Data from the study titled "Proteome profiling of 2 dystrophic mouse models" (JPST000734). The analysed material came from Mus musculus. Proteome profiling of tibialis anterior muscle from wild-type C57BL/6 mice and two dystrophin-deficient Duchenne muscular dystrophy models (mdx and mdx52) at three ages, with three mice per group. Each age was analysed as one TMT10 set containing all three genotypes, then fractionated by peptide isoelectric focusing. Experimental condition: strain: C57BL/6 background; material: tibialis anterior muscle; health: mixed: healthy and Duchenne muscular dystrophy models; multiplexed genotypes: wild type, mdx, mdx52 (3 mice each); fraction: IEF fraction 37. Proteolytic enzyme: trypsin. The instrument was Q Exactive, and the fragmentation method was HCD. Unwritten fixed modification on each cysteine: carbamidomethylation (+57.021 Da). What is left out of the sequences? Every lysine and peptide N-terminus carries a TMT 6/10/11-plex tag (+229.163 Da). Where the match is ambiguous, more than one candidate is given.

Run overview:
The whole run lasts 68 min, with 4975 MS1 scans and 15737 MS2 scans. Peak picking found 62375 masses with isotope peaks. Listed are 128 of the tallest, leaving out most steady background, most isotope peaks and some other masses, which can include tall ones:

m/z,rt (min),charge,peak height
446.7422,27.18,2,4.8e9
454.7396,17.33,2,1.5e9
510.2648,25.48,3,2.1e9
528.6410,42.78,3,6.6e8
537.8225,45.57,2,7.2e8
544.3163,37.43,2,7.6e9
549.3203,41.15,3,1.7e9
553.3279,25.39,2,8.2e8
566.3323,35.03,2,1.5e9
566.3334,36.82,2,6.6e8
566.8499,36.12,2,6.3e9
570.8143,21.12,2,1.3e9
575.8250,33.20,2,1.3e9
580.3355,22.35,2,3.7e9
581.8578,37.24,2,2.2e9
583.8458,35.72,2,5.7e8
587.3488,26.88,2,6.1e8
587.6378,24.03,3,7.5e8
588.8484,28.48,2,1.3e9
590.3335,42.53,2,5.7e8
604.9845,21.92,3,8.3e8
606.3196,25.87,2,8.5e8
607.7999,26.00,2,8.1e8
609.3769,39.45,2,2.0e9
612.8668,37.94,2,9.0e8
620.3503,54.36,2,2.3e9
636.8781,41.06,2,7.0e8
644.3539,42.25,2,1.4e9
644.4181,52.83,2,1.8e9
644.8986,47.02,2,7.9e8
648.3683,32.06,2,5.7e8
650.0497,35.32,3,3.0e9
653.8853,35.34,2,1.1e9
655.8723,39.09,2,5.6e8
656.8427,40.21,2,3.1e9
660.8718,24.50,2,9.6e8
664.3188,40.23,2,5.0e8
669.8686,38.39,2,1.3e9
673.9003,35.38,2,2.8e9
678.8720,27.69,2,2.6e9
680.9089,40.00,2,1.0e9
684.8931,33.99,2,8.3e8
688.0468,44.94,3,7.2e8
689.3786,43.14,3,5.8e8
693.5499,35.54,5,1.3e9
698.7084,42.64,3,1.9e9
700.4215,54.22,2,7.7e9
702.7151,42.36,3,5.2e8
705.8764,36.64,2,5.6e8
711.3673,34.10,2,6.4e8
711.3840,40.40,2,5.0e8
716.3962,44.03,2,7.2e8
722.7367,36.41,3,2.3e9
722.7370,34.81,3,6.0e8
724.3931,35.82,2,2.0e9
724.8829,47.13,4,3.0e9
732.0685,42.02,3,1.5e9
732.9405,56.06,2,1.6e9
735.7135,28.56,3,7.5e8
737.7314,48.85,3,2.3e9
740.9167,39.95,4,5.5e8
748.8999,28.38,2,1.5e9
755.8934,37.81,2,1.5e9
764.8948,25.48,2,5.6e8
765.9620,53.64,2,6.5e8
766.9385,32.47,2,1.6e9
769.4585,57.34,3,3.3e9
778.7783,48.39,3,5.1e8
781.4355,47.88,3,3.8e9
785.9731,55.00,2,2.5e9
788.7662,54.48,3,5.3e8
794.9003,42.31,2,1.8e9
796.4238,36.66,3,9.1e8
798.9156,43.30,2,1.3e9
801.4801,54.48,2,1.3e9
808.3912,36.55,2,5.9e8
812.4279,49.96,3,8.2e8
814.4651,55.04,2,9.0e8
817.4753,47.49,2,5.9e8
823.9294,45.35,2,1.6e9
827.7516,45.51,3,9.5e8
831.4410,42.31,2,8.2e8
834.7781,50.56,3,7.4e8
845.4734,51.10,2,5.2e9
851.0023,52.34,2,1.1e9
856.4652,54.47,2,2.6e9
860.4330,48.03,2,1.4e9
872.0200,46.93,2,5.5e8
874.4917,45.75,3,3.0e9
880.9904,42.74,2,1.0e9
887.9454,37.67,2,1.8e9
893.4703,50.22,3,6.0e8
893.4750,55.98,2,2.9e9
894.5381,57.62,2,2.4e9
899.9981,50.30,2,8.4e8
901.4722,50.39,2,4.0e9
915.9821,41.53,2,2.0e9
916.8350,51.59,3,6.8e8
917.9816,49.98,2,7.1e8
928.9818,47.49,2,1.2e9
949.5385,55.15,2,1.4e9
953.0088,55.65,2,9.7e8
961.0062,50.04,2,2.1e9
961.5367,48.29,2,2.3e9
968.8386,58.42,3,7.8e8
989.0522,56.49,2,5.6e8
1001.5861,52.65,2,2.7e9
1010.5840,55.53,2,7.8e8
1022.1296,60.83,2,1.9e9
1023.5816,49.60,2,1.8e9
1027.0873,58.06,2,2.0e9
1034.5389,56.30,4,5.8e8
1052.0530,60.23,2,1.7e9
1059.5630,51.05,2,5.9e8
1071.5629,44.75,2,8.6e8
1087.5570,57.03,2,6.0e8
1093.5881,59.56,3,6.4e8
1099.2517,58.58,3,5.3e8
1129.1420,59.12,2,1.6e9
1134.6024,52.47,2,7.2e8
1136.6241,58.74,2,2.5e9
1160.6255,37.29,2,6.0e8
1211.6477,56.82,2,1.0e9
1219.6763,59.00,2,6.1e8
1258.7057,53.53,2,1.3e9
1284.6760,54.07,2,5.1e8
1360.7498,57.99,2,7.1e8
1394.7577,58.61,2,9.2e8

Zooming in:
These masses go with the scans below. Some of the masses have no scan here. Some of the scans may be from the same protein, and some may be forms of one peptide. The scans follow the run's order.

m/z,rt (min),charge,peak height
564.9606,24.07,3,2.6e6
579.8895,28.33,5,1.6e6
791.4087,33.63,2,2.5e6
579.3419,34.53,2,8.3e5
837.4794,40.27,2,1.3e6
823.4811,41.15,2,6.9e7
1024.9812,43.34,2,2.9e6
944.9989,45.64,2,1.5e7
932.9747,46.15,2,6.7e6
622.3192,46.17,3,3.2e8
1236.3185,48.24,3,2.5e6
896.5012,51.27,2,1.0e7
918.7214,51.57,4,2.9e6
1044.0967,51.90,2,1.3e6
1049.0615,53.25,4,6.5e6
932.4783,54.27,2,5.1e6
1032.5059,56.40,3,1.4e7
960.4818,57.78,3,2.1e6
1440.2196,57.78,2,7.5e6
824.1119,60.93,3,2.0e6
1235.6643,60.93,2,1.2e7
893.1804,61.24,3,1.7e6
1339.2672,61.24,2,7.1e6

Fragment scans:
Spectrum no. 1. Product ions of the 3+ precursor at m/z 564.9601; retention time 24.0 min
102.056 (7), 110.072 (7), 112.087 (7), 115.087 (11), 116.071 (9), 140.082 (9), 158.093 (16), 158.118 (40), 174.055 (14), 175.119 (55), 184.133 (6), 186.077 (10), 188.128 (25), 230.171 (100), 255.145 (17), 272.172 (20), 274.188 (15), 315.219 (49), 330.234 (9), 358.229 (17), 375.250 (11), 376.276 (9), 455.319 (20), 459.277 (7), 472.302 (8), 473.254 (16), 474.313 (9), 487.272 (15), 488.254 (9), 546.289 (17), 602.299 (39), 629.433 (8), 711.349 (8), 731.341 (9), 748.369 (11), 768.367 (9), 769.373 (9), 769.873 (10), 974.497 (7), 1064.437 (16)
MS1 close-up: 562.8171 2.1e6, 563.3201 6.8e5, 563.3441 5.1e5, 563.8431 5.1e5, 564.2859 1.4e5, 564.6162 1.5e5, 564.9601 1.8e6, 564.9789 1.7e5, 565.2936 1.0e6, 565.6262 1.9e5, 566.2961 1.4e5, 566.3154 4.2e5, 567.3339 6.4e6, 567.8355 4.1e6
Leading candidate: QEDEW(diox)DKPR
Confidence: 85%
Alternatives: none in contention
Source protein: Prolyl 4-hydroxylase subunit alpha-1 (P4ha1, Q60715)
Identified fragments:
| m/z | ion |
|---|---|
| 230.171 | intact tag |
| 175.119 | y1 |
| 315.219 | y3^2 |
| 602.299 | b3 |
| 455.319 | int. KP |
| 272.172 | y2 |
| 358.229 | b1 |
| 546.289 | y6^2 |
| 255.145 | y2-NH3 |
| 473.254 | y5-NH3^2 |
| 1064.437 | b6 |
| 158.093 | y1-NH3 |
| 487.272 | b2 |
| 731.341 | b4 |
| 330.234 | a1 |
| 711.349 | b7^2 |
| 629.433 | y3 |
| 112.087 | immonium R-NH3 |
| 459.277 | a2 |
| 102.056 | immonium E |

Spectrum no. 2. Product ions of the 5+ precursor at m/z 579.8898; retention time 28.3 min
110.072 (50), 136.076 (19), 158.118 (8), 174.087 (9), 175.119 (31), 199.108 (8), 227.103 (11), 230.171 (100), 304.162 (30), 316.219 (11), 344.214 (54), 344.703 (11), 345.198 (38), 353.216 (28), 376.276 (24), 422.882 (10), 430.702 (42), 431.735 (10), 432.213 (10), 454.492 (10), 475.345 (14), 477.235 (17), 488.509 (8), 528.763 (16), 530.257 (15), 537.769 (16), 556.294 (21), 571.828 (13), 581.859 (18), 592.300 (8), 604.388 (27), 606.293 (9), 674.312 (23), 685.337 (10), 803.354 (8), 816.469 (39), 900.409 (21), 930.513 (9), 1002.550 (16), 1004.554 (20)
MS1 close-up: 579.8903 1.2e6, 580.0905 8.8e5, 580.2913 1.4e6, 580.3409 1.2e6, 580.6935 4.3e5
Leading candidate: DDREDITHTYKYPEGSPEER
Confidence: 99%
Alternatives: none in contention
Source protein: Protein-glutamine gamma-glutamyltransferase 2 (Tgm2, P21981)
Identified fragments:
| m/z | ion |
|---|---|
| 230.171 | intact tag |
| 110.072 | immonium H |
| 430.702 | b5^2 |
| 345.198 | b1 |
| 175.119 | y1 |
| 304.162 | y2 |
| 674.312 | y6 |
| 900.409 | y8 |
| 136.076 | immonium Y |
| 537.769 | b7^2 |
| 528.763 | b7-H2O^2 |
| 530.257 | y4 |
| 606.293 | b8^2 |
| 803.354 | y7 |

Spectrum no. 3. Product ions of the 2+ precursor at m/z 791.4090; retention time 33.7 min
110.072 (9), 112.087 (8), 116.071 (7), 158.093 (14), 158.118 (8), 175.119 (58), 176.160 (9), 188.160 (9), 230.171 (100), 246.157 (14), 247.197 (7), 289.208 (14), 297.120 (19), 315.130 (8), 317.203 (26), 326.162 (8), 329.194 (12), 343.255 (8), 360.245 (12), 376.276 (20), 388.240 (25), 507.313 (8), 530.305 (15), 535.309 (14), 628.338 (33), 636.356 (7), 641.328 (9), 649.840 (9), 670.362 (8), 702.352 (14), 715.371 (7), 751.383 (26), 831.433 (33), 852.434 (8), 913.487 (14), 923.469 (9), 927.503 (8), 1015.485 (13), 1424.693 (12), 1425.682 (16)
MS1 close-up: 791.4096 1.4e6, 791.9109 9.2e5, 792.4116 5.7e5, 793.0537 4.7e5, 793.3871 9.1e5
Leading candidate: SAFTDTAEQNIR
Confidence: 99%
Alternatives: none in contention
Source protein: Sorting nexin-7 (Snx7, Q9CY18)
Identified fragments:
| m/z | ion |
|---|---|
| 230.171 | intact tag |
| 175.119 | y1 |
| 831.433 | y7 |
| 317.203 | b1 |
| 751.383 | b5 |
| 388.240 | b2 |
| 530.305 | y4 |
| 535.309 | b3 |
| 289.208 | a1 |
| 158.093 | y1-NH3 |
| 360.245 | a2 |
| 923.469 | b7 |
| 852.434 | b6 |
| 507.313 | a3 |
| 112.087 | immonium R-NH3 |
| 636.356 | b4 |

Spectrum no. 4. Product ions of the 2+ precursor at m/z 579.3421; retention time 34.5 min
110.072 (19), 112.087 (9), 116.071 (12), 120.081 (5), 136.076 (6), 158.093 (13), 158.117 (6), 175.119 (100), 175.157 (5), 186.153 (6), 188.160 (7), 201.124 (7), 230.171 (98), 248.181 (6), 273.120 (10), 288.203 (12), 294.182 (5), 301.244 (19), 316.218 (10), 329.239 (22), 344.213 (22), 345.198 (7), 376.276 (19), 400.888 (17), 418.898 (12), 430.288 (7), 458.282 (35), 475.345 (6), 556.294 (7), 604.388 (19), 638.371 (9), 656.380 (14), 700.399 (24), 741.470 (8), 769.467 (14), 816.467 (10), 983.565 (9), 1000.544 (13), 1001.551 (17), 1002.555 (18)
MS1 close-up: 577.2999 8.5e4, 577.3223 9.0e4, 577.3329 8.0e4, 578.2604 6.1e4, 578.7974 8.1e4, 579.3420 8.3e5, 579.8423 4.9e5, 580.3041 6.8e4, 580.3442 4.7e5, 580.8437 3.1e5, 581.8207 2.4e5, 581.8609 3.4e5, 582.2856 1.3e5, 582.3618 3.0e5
Leading candidate: VEPTLVDR
Confidence: 99%
Alternatives: none in contention
Source protein: Zinc finger protein 609 (Znf609, Q8BZ47)
Identified fragments:
| m/z | ion |
|---|---|
| 175.119 | y1 |
| 230.171 | intact tag |
| 458.282 | b2 |
| 700.399 | y6 |
| 329.239 | b1 |
| 301.244 | a1 |
| 769.467 | b5 |
| 656.380 | b4 |
| 158.093 | y1-NH3 |
| 273.120 | y2-NH3 |
| 638.371 | b4-H2O |
| 112.087 | immonium R-NH3 |
| 983.565 | b7 |
| 741.470 | a5 |
| 430.288 | a2 |

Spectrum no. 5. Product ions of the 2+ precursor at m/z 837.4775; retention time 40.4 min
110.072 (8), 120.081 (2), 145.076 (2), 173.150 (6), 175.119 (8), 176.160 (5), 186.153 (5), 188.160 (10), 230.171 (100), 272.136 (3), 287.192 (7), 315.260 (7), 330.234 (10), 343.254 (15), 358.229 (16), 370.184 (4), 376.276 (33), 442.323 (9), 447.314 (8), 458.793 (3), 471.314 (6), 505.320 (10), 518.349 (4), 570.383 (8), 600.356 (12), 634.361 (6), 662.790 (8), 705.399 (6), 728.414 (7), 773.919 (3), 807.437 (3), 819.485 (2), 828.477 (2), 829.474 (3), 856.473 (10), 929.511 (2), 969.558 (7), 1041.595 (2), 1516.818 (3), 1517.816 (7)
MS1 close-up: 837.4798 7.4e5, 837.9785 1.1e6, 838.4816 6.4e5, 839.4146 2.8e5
Leading candidate: GALEQQLAEEK
Confidence: 99%
Alternatives: none in contention
Source protein: E3 ubiquitin-protein ligase RNF10 (Rnf10, Q3UIW5)
Identified fragments:
| m/z | ion |
|---|---|
| 230.171 | intact tag |
| 376.276 | y1 |
| 358.229 | b2 |
| 600.356 | b4 |
| 505.320 | y2 |
| 856.473 | b6 |
| 330.234 | a2 |
| 287.192 | b1 |
| 969.558 | b7 |
| 728.414 | b5 |
| 705.399 | y4 |
| 471.314 | b3 |
| 634.361 | y3 |
| 929.511 | y6-NH3 |
| 828.477 | parent-H2O^2 |

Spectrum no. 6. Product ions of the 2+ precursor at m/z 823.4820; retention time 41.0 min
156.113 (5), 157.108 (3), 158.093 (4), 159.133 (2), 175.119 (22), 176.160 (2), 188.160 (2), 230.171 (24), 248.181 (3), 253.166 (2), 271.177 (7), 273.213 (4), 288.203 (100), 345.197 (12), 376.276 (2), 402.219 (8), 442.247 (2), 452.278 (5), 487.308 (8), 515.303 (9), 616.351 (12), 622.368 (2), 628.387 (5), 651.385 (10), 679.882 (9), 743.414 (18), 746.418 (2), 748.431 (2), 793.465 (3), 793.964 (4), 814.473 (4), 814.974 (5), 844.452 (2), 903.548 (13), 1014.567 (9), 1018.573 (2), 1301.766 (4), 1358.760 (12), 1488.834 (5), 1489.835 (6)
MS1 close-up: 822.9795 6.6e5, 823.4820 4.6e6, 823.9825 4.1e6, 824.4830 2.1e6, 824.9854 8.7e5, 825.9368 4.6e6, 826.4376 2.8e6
Leading candidate: DGIIDKE(me)DLR
Confidence: 85%
Alternatives: none in contention
Source protein: Myosin regulatory light chain 11 (Myl11, P97457)
Identified fragments:
| m/z | ion |
|---|---|
| 288.203 | y2 |
| 230.171 | intact tag |
| 175.119 | y1 |
| 743.414 | b5 |
| 903.548 | y5 |
| 616.351 | int. DKE(me) |
| 345.197 | b1 |
| 1358.760 | b8 |
| 651.385 | y9^2 |
| 515.303 | b3 |
| 679.882 | b8^2 |
| 402.219 | b2 |
| 487.308 | a3 |
| 271.177 | y2-NH3 |
| 814.974 | parent-NH3^2 |
| 452.278 | y5^2 |
| 628.387 | b4 |
| 158.093 | y1-NH3 |
| 1301.766 | y9 |
| 814.473 | parent-H2O^2 |
| 157.108 | y1-H2O |
| 622.368 | b7^2 |
| 1018.573 | y6 |

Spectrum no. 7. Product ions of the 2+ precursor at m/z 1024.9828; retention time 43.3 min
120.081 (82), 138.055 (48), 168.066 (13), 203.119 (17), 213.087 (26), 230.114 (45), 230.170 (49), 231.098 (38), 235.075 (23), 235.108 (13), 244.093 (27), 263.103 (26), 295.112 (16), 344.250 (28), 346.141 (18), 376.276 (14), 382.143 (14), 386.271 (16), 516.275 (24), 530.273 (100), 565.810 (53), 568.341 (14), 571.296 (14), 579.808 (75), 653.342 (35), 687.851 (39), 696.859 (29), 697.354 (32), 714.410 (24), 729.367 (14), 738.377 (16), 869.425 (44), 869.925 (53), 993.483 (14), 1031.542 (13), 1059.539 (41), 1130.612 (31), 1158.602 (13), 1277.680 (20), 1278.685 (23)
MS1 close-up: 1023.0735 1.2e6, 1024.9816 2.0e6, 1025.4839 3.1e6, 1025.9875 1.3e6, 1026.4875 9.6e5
Leading candidate: RAGAEGSSNVFSM(ox)FDQT
Confidence: 75%
Alternatives: none in contention
Source protein: Myosin regulatory light chain 11 (Myl11, P97457), if the peptide is right
Identified fragments:
| m/z | ion |
|---|---|
| 530.273 | b9^2 |
| 120.081 | immonium F |
| 579.808 | b10^2 |
| 230.170 | intact tag |
| 230.114 | y2-H2O |
| 1059.539 | b9 |
| 687.851 | b12-H2O^2 |
| 231.098 | y2-NH3 |
| 653.342 | b11^2 |
| 697.354 | b12^2 iso1 |
| 1130.612 | a10 |
| 696.859 | b12^2 |
| 244.093 | int. DQ |
| 263.103 | int. FD |
| 714.410 | b5 |
| 235.075 | int. SM(ox) |
| 386.271 | b1 |
| 295.112 | int. M(ox)F |
| 382.143 | int. FSM(ox) |
| 571.296 | b10-NH3^2 |
| 568.341 | b4-NH3 |
| 235.108 | int. FS |
| 1031.542 | a9 |
| 1158.602 | b10 |

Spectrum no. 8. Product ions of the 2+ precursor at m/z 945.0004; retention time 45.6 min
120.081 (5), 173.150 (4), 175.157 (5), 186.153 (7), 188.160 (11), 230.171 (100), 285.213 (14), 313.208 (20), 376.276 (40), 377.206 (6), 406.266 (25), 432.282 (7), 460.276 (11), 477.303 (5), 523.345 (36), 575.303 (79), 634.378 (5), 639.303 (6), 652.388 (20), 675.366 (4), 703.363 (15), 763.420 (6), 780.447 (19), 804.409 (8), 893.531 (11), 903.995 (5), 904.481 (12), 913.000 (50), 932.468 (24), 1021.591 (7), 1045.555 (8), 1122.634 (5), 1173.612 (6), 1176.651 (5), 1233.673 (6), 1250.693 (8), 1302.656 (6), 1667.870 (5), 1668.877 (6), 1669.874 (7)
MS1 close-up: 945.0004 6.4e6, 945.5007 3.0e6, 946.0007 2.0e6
Leading candidate: M(ox)FDQTQIQEFK
Confidence: 99%
Alternatives: none in contention
Source protein: Myosin regulatory light chain 11 (Myl11, P97457)
Identified fragments:
| m/z | ion |
|---|---|
| 230.171 | intact tag |
| 575.303 | b3-CH4SO |
| 913.000 | parent-CH4SO^2 |
| 376.276 | y1 |
| 523.345 | y2 |
| 932.468 | b6-CH4SO |
| 652.388 | y3 |
| 780.447 | y4 |
| 703.363 | b4-CH4SO |
| 893.531 | y5 |
| 460.276 | b2-CH4SO |
| 1045.555 | b7-CH4SO |
| 1250.693 | y8 |
| 804.409 | b5-CH4SO |
| 1021.591 | y6 |
| 1173.612 | b8-CH4SO |
| 639.303 | b3 |
| 377.206 | b1 |
| 1233.673 | y8-NH3 |
| 763.420 | y4-NH3 |
| 1302.656 | b9-CH4SO |
| 634.378 | y3-H2O |
| 120.081 | immonium F |
| 1122.634 | y7 |

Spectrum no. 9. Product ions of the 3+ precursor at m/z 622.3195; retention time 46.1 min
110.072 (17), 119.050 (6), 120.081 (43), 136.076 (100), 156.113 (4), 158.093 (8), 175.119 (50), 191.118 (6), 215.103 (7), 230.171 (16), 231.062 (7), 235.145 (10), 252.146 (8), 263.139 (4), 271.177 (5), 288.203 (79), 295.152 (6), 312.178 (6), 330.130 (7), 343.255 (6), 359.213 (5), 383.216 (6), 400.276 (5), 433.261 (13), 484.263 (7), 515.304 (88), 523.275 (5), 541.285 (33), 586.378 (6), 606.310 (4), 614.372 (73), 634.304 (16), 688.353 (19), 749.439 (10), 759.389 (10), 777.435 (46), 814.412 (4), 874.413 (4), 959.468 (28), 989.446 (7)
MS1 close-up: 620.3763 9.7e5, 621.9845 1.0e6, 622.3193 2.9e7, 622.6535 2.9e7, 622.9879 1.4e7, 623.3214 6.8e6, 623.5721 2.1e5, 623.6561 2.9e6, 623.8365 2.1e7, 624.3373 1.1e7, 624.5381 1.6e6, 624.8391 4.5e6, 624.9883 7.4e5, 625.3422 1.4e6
Leading candidate: LGDVYVN(deam)DAFGTAHR
Confidence: 98%
Alternatives: none in contention
Source protein: Phosphoglycerate kinase 1 (Pgk1, P09411) (or a close relative)
Identified fragments:
| m/z | ion |
|---|---|
| 136.076 | immonium Y |
| 515.304 | b3 |
| 614.372 | b4 |
| 175.119 | y1 |
| 777.435 | b5 |
| 120.081 | immonium F |
| 541.285 | y5 |
| 688.353 | y6 |
| 110.072 | immonium H |
| 230.171 | intact tag |
| 749.439 | a5 |
| 235.145 | int. VY-CO |
| 759.389 | y7 |
| 158.093 | y1-NH3 |
| 215.103 | int. DV |
| 989.446 | y9 |
| 330.130 | int. VN(deam)D |
| 484.263 | y4 |
| 231.062 | int. N(deam)D |
| 383.216 | y3 |
| 343.255 | b1 |
| 586.378 | a4 |
| 312.178 | y2 |
| 295.152 | y2-NH3 |
| 400.276 | b2 |
| 523.275 | y5-H2O |
| 874.413 | y8 |
| 263.139 | int. VY |

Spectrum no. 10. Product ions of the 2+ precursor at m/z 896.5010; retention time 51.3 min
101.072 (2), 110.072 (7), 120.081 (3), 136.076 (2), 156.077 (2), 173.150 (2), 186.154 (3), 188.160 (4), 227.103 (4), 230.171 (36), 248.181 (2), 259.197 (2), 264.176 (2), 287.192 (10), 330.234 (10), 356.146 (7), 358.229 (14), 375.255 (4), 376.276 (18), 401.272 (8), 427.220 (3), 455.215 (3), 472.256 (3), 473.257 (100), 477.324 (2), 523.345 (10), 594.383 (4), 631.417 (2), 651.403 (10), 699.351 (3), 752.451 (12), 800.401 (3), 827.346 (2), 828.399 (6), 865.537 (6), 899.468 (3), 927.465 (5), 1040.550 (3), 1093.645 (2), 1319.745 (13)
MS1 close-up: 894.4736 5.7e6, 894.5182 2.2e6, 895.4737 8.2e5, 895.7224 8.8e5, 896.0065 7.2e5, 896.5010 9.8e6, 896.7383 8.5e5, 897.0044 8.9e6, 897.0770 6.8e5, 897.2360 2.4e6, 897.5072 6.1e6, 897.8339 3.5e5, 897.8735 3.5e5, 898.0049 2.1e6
Leading candidate: unassigned

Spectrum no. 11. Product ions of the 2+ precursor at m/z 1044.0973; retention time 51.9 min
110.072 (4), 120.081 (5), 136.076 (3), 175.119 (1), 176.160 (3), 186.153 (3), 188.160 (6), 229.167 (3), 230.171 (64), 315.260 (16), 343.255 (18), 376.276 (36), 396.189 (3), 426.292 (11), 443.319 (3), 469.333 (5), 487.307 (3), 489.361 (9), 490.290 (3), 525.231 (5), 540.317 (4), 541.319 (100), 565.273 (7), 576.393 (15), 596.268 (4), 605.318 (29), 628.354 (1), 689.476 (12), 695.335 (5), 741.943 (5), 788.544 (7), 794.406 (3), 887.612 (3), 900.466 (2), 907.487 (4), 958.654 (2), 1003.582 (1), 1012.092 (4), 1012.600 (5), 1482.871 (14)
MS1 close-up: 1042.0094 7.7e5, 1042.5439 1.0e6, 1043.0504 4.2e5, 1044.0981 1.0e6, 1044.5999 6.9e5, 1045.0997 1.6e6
Leading candidate: LM(ox)DPPSNEAVVLSIK
Confidence: 99%
Alternatives: none in contention
Source protein: ATP-dependent DNA/RNA helicase DHX36 (Dhx36, Q8VHK9)
Identified fragments:
| m/z | ion |
|---|---|
| 541.319 | b3-CH4SO |
| 230.171 | intact tag |
| 376.276 | y1 |
| 605.318 | b3 |
| 343.255 | b1 |
| 315.260 | a1 |
| 576.393 | y3 |
| 1482.871 | y12 |
| 689.476 | y4 |
| 426.292 | b2-CH4SO |
| 489.361 | y2 |
| 788.544 | y5 |
| 741.943 | y12^2 |
| 1012.600 | parent-CH4SO^2 iso1 |
| 525.231 | int. PPSNE |
| 596.268 | int. PPSNEA |
| 1012.092 | parent-CH4SO^2 |
| 396.189 | int. PPSN |
| 490.290 | b2 |
| 887.612 | y6 |
| 958.654 | y7 |

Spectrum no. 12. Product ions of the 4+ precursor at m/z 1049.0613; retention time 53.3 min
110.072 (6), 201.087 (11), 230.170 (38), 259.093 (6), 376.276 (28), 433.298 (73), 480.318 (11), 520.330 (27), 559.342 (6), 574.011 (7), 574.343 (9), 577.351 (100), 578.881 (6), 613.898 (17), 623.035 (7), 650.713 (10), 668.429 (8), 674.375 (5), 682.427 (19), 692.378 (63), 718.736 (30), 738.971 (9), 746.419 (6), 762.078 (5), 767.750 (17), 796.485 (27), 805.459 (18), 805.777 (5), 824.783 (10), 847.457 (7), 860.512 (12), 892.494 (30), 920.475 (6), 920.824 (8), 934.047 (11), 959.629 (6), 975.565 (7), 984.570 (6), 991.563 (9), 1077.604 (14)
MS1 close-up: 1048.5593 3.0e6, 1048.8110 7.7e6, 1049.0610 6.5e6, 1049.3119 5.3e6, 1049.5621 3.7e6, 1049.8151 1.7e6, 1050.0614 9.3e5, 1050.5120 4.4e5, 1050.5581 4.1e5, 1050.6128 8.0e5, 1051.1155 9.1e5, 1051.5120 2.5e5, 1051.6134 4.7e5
Leading candidate: TIGTKPVAHIDQFTADM(ox)LGSAELAEEVSLN(deam)GSGK picked at isotope +2
Confidence: 90%
Alternatives: none in contention
Source protein: T-complex protein 1 subunit delta (Cct4, P80315)
Identified fragments:
| m/z | ion |
|---|---|
| 577.351 | y4 |
| 433.298 | y2 |
| 692.378 | y5 |
| 230.170 | intact tag |
| 892.494 | y7 |
| 718.736 | b16^3 |
| 376.276 | y1 |
| 520.330 | y3 |
| 796.485 | b11^2 |
| 682.427 | b9^2 |
| 805.459 | y6 |
| 767.750 | b17^3 |
| 613.898 | b8^2 |
| 1077.604 | b16^2 |
| 860.512 | b12^2 |
| 480.318 | b5^2 |
| 934.047 | b13^2 |
| 201.087 | int. AE |
| 738.971 | b10^2 |
| 991.563 | y8 |
| 574.343 | b12^3 iso1 |
| 623.035 | b13^3 |
| 574.011 | b12^3 |
| 975.565 | b14-H2O^2 |
| 110.072 | immonium H |
| 259.093 | int. EE |
| 559.342 | y4-H2O |
| 984.570 | b14^2 |
| 959.629 | b5 |

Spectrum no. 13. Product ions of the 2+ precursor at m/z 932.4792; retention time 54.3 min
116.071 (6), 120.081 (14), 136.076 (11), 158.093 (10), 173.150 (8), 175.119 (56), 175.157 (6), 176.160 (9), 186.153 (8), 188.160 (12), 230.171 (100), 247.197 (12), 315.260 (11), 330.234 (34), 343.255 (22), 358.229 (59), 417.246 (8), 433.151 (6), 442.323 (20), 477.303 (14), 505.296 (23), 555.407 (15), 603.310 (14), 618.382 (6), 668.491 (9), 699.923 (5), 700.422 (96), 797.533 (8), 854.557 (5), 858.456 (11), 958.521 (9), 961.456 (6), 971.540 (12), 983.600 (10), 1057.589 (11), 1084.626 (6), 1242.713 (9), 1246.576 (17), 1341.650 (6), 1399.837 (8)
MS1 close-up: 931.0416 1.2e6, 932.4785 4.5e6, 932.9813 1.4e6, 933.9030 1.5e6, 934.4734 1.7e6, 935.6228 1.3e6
Leading candidate: QFLE(-h2o)ELLTTQCDR
Confidence: 45%
Alternatives: QFLEE(-h2o)LLTTQCDR - 45%
Localization is not certain.
Source protein: Myosin regulatory light chain 11 (Myl11, P97457)
Identified fragments (first sequence):
| m/z | ion |
|---|---|
| 230.171 | intact tag |
| 358.229 | b1 |
| 175.119 | y1 |
| 330.234 | a1 |
| 505.296 | b2 |
| 1246.576 | y10 |
| 477.303 | a2 |
| 120.081 | immonium F |
| 971.540 | b6 |
| 858.456 | b5 |
| 158.093 | y1-NH3 |
| 618.382 | b3 |
| 1341.650 | y11-H2O |
| 433.151 | y3-NH3 |
| 1084.626 | b7 |

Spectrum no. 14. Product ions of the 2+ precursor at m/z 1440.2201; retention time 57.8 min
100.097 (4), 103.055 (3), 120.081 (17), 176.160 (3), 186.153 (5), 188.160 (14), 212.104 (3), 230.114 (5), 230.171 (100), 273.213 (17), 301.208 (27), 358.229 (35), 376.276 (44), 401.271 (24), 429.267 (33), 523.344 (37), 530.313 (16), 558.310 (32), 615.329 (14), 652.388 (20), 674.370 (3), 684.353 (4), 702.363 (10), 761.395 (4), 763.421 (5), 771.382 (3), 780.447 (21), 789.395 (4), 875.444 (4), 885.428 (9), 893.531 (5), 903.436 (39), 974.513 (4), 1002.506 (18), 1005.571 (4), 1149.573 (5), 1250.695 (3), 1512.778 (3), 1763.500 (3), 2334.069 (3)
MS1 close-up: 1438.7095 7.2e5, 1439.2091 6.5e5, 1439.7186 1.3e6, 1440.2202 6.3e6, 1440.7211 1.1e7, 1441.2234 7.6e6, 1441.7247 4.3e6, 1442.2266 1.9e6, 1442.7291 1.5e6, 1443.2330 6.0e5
Against scan 8, this peptide measures about 990.44 Da heavier. Recurring here: scan 8's y1, y2, y3, y4, y5 and y8.
Leading candidate: AGAEGSSNVFSMFDQTQIQEFK
Confidence: 99%
Alternatives: none in contention
Source protein: Myosin regulatory light chain 11 (Myl11, P97457)
Identified fragments:
| m/z | ion |
|---|---|
| 230.171 | intact tag |
| 376.276 | y1 |
| 903.436 | b8 |
| 523.344 | y2 |
| 358.229 | b2 |
| 429.267 | b3 |
| 558.310 | b4 |
| 301.208 | b1 |
| 401.271 | a3 |
| 780.447 | y4 |
| 652.388 | y3 |
| 1002.506 | b9 |
| 120.081 | immonium F |
| 273.213 | a1 |
| 530.313 | a4 |
| 615.329 | b5 |
| 702.363 | b6 |
| 885.428 | b8-H2O |
| 893.531 | y5 |
| 1149.573 | b10 |
| 763.421 | y4-NH3 |
| 230.114 | int. QT |
| 789.395 | b7 |
| 684.353 | b6-H2O |
| 875.444 | a8 |
| 974.513 | a9 |
| 761.395 | a7 |
| 771.382 | b7-H2O |
| 674.370 | a6 |
| 1250.695 | y8 |
| 212.104 | int. QT-H2O |
| 1512.778 | y10 |

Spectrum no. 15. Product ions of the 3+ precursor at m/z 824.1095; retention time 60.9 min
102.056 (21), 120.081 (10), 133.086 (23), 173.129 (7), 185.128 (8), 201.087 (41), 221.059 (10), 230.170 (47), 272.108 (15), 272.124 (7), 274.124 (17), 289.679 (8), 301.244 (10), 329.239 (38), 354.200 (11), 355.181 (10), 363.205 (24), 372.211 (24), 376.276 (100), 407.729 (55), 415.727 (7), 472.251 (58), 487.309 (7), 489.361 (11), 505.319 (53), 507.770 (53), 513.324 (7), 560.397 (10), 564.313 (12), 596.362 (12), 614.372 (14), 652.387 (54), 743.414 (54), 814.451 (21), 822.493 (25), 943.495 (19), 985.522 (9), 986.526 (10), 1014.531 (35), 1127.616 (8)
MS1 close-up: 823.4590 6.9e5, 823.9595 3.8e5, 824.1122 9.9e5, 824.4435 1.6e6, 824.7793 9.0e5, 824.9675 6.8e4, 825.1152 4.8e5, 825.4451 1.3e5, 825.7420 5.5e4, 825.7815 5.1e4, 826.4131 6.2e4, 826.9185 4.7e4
Leading candidate: VPSTEAEALASSLM(diox)GLFEK
Confidence: 90%
Alternatives: none in contention
Source protein: Rab GDP dissociation inhibitor beta (Gdi2, Q61598)
Identified fragments:
| m/z | ion |
|---|---|
| 376.276 | y1 |
| 743.414 | b5 |
| 652.387 | y3 |
| 505.319 | y2 |
| 230.170 | intact tag |
| 201.087 | int. EA |
| 329.239 | b1 |
| 1014.531 | b8 |
| 822.493 | y5 |
| 102.056 | immonium E |
| 814.451 | b6 |
| 943.495 | b7 |
| 614.372 | b4 |
| 596.362 | b4-H2O |
| 301.244 | a1 |
| 120.081 | immonium F |
| 221.059 | int. M(diox)G |
| 986.526 | y6 iso1 |
| 985.522 | y6 |
| 185.128 | int. AL |
| 1127.616 | b9 |
| 513.324 | b3 |
| 487.309 | y2-H2O |
| 272.124 | int. AEA |

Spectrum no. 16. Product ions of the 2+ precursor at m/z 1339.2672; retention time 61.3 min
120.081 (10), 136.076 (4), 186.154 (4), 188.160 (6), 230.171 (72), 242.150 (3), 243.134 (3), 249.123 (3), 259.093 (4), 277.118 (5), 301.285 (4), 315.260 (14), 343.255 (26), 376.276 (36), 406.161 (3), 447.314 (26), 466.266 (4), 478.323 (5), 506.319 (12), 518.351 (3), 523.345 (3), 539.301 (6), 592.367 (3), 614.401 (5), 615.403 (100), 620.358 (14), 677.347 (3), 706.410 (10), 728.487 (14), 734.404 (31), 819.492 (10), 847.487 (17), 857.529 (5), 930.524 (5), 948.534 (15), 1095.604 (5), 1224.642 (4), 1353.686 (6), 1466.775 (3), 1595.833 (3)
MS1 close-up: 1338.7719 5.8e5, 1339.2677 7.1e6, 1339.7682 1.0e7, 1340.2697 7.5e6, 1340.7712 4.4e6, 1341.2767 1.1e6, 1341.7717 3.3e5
Leading candidate: LYNNITFEELGALLEIPAAK
Confidence: 99%
Alternatives: none in contention
Source protein: COP9 signalosome complex subunit 4 (Cops4, O88544)
Identified fragments:
| m/z | ion |
|---|---|
| 615.403 | y4 |
| 230.171 | intact tag |
| 376.276 | y1 |
| 734.404 | b4 |
| 343.255 | b1 |
| 447.314 | y2 |
| 847.487 | b5 |
| 948.534 | b6 |
| 315.260 | a1 |
| 620.358 | b3 |
| 728.487 | y5 |
| 506.319 | b2 |
| 819.492 | a5 |
| 120.081 | immonium F |
| 706.410 | a4 |
| 1353.686 | b9 |
| 930.524 | b6-H2O |
| 1095.604 | b7 |
| 277.118 | int. FE |
| 857.529 | y6 |
| 478.323 | a2 |
| 1224.642 | b8 |
| 259.093 | int. EE |
| 136.076 | immonium Y |
| 406.161 | int. FEE |
| 249.123 | int. TF |
| 242.150 | int. LGA |
| 243.134 | int. EL |
| 1466.775 | b10 |
| 518.351 | y3 |
| 592.367 | a3 |

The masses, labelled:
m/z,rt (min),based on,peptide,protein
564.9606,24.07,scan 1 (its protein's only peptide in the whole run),QEDEW(diox)DKPR,P4ha1 (rests on one peptide)
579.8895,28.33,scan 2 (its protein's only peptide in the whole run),DDREDITHTYKYPEGSPEER,Tgm2 (rests on one peptide)
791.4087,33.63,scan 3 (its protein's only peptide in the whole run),SAFTDTAEQNIR,Snx7 (rests on one peptide)
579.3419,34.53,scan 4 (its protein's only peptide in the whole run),VEPTLVDR,Znf609 (rests on one peptide)
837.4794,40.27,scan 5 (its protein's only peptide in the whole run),GALEQQLAEEK,Rnf10 (rests on one peptide)
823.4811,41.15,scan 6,DGIIDKE(me)DLR,Myl11
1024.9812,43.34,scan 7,RAGAEGSSNVFSM(ox)FDQT (uncertain),"Myl11, if the peptide is right"
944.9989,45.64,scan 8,M(ox)FDQTQIQEFK,Myl11
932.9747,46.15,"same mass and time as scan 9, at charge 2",LGDVYVN(deam)DAFGTAHR,Pgk1 (or a close relative)
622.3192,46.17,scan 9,LGDVYVN(deam)DAFGTAHR,Pgk1 (or a close relative)
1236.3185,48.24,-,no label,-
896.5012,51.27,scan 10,no label,-
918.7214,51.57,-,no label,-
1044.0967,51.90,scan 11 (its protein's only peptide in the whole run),LM(ox)DPPSNEAVVLSIK,Dhx36 (rests on one peptide)
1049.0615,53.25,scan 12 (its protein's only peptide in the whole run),TIGTKPVAHIDQFTADM(ox)LGSAELAEEVSLN(deam)GSGK picked at isotope +2,Cct4 (rests on one peptide)
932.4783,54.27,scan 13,QFLE(-h2o)ELLTTQCDR (site uncertain),Myl11
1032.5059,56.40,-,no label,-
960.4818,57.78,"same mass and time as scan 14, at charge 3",AGAEGSSNVFSMFDQTQIQEFK,Myl11
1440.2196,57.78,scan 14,AGAEGSSNVFSMFDQTQIQEFK,Myl11
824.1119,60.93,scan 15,VPSTEAEALASSLM(diox)GLFEK,Gdi2
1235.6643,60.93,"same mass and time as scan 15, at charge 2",VPSTEAEALASSLM(diox)GLFEK,Gdi2
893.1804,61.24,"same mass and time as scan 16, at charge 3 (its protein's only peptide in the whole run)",LYNNITFEELGALLEIPAAK,Cops4 (rests on one peptide)
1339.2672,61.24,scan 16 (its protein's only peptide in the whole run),LYNNITFEELGALLEIPAAK,Cops4 (rests on one peptide)

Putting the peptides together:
- Scans 6, 8, 13 and 14: 4 peptides of Myosin regulatory light chain 11 (Myl11, P97457). These scans cover residues 10-31, 42-51 and 118-130 of its 169 residues. Scan 7 may belong here too.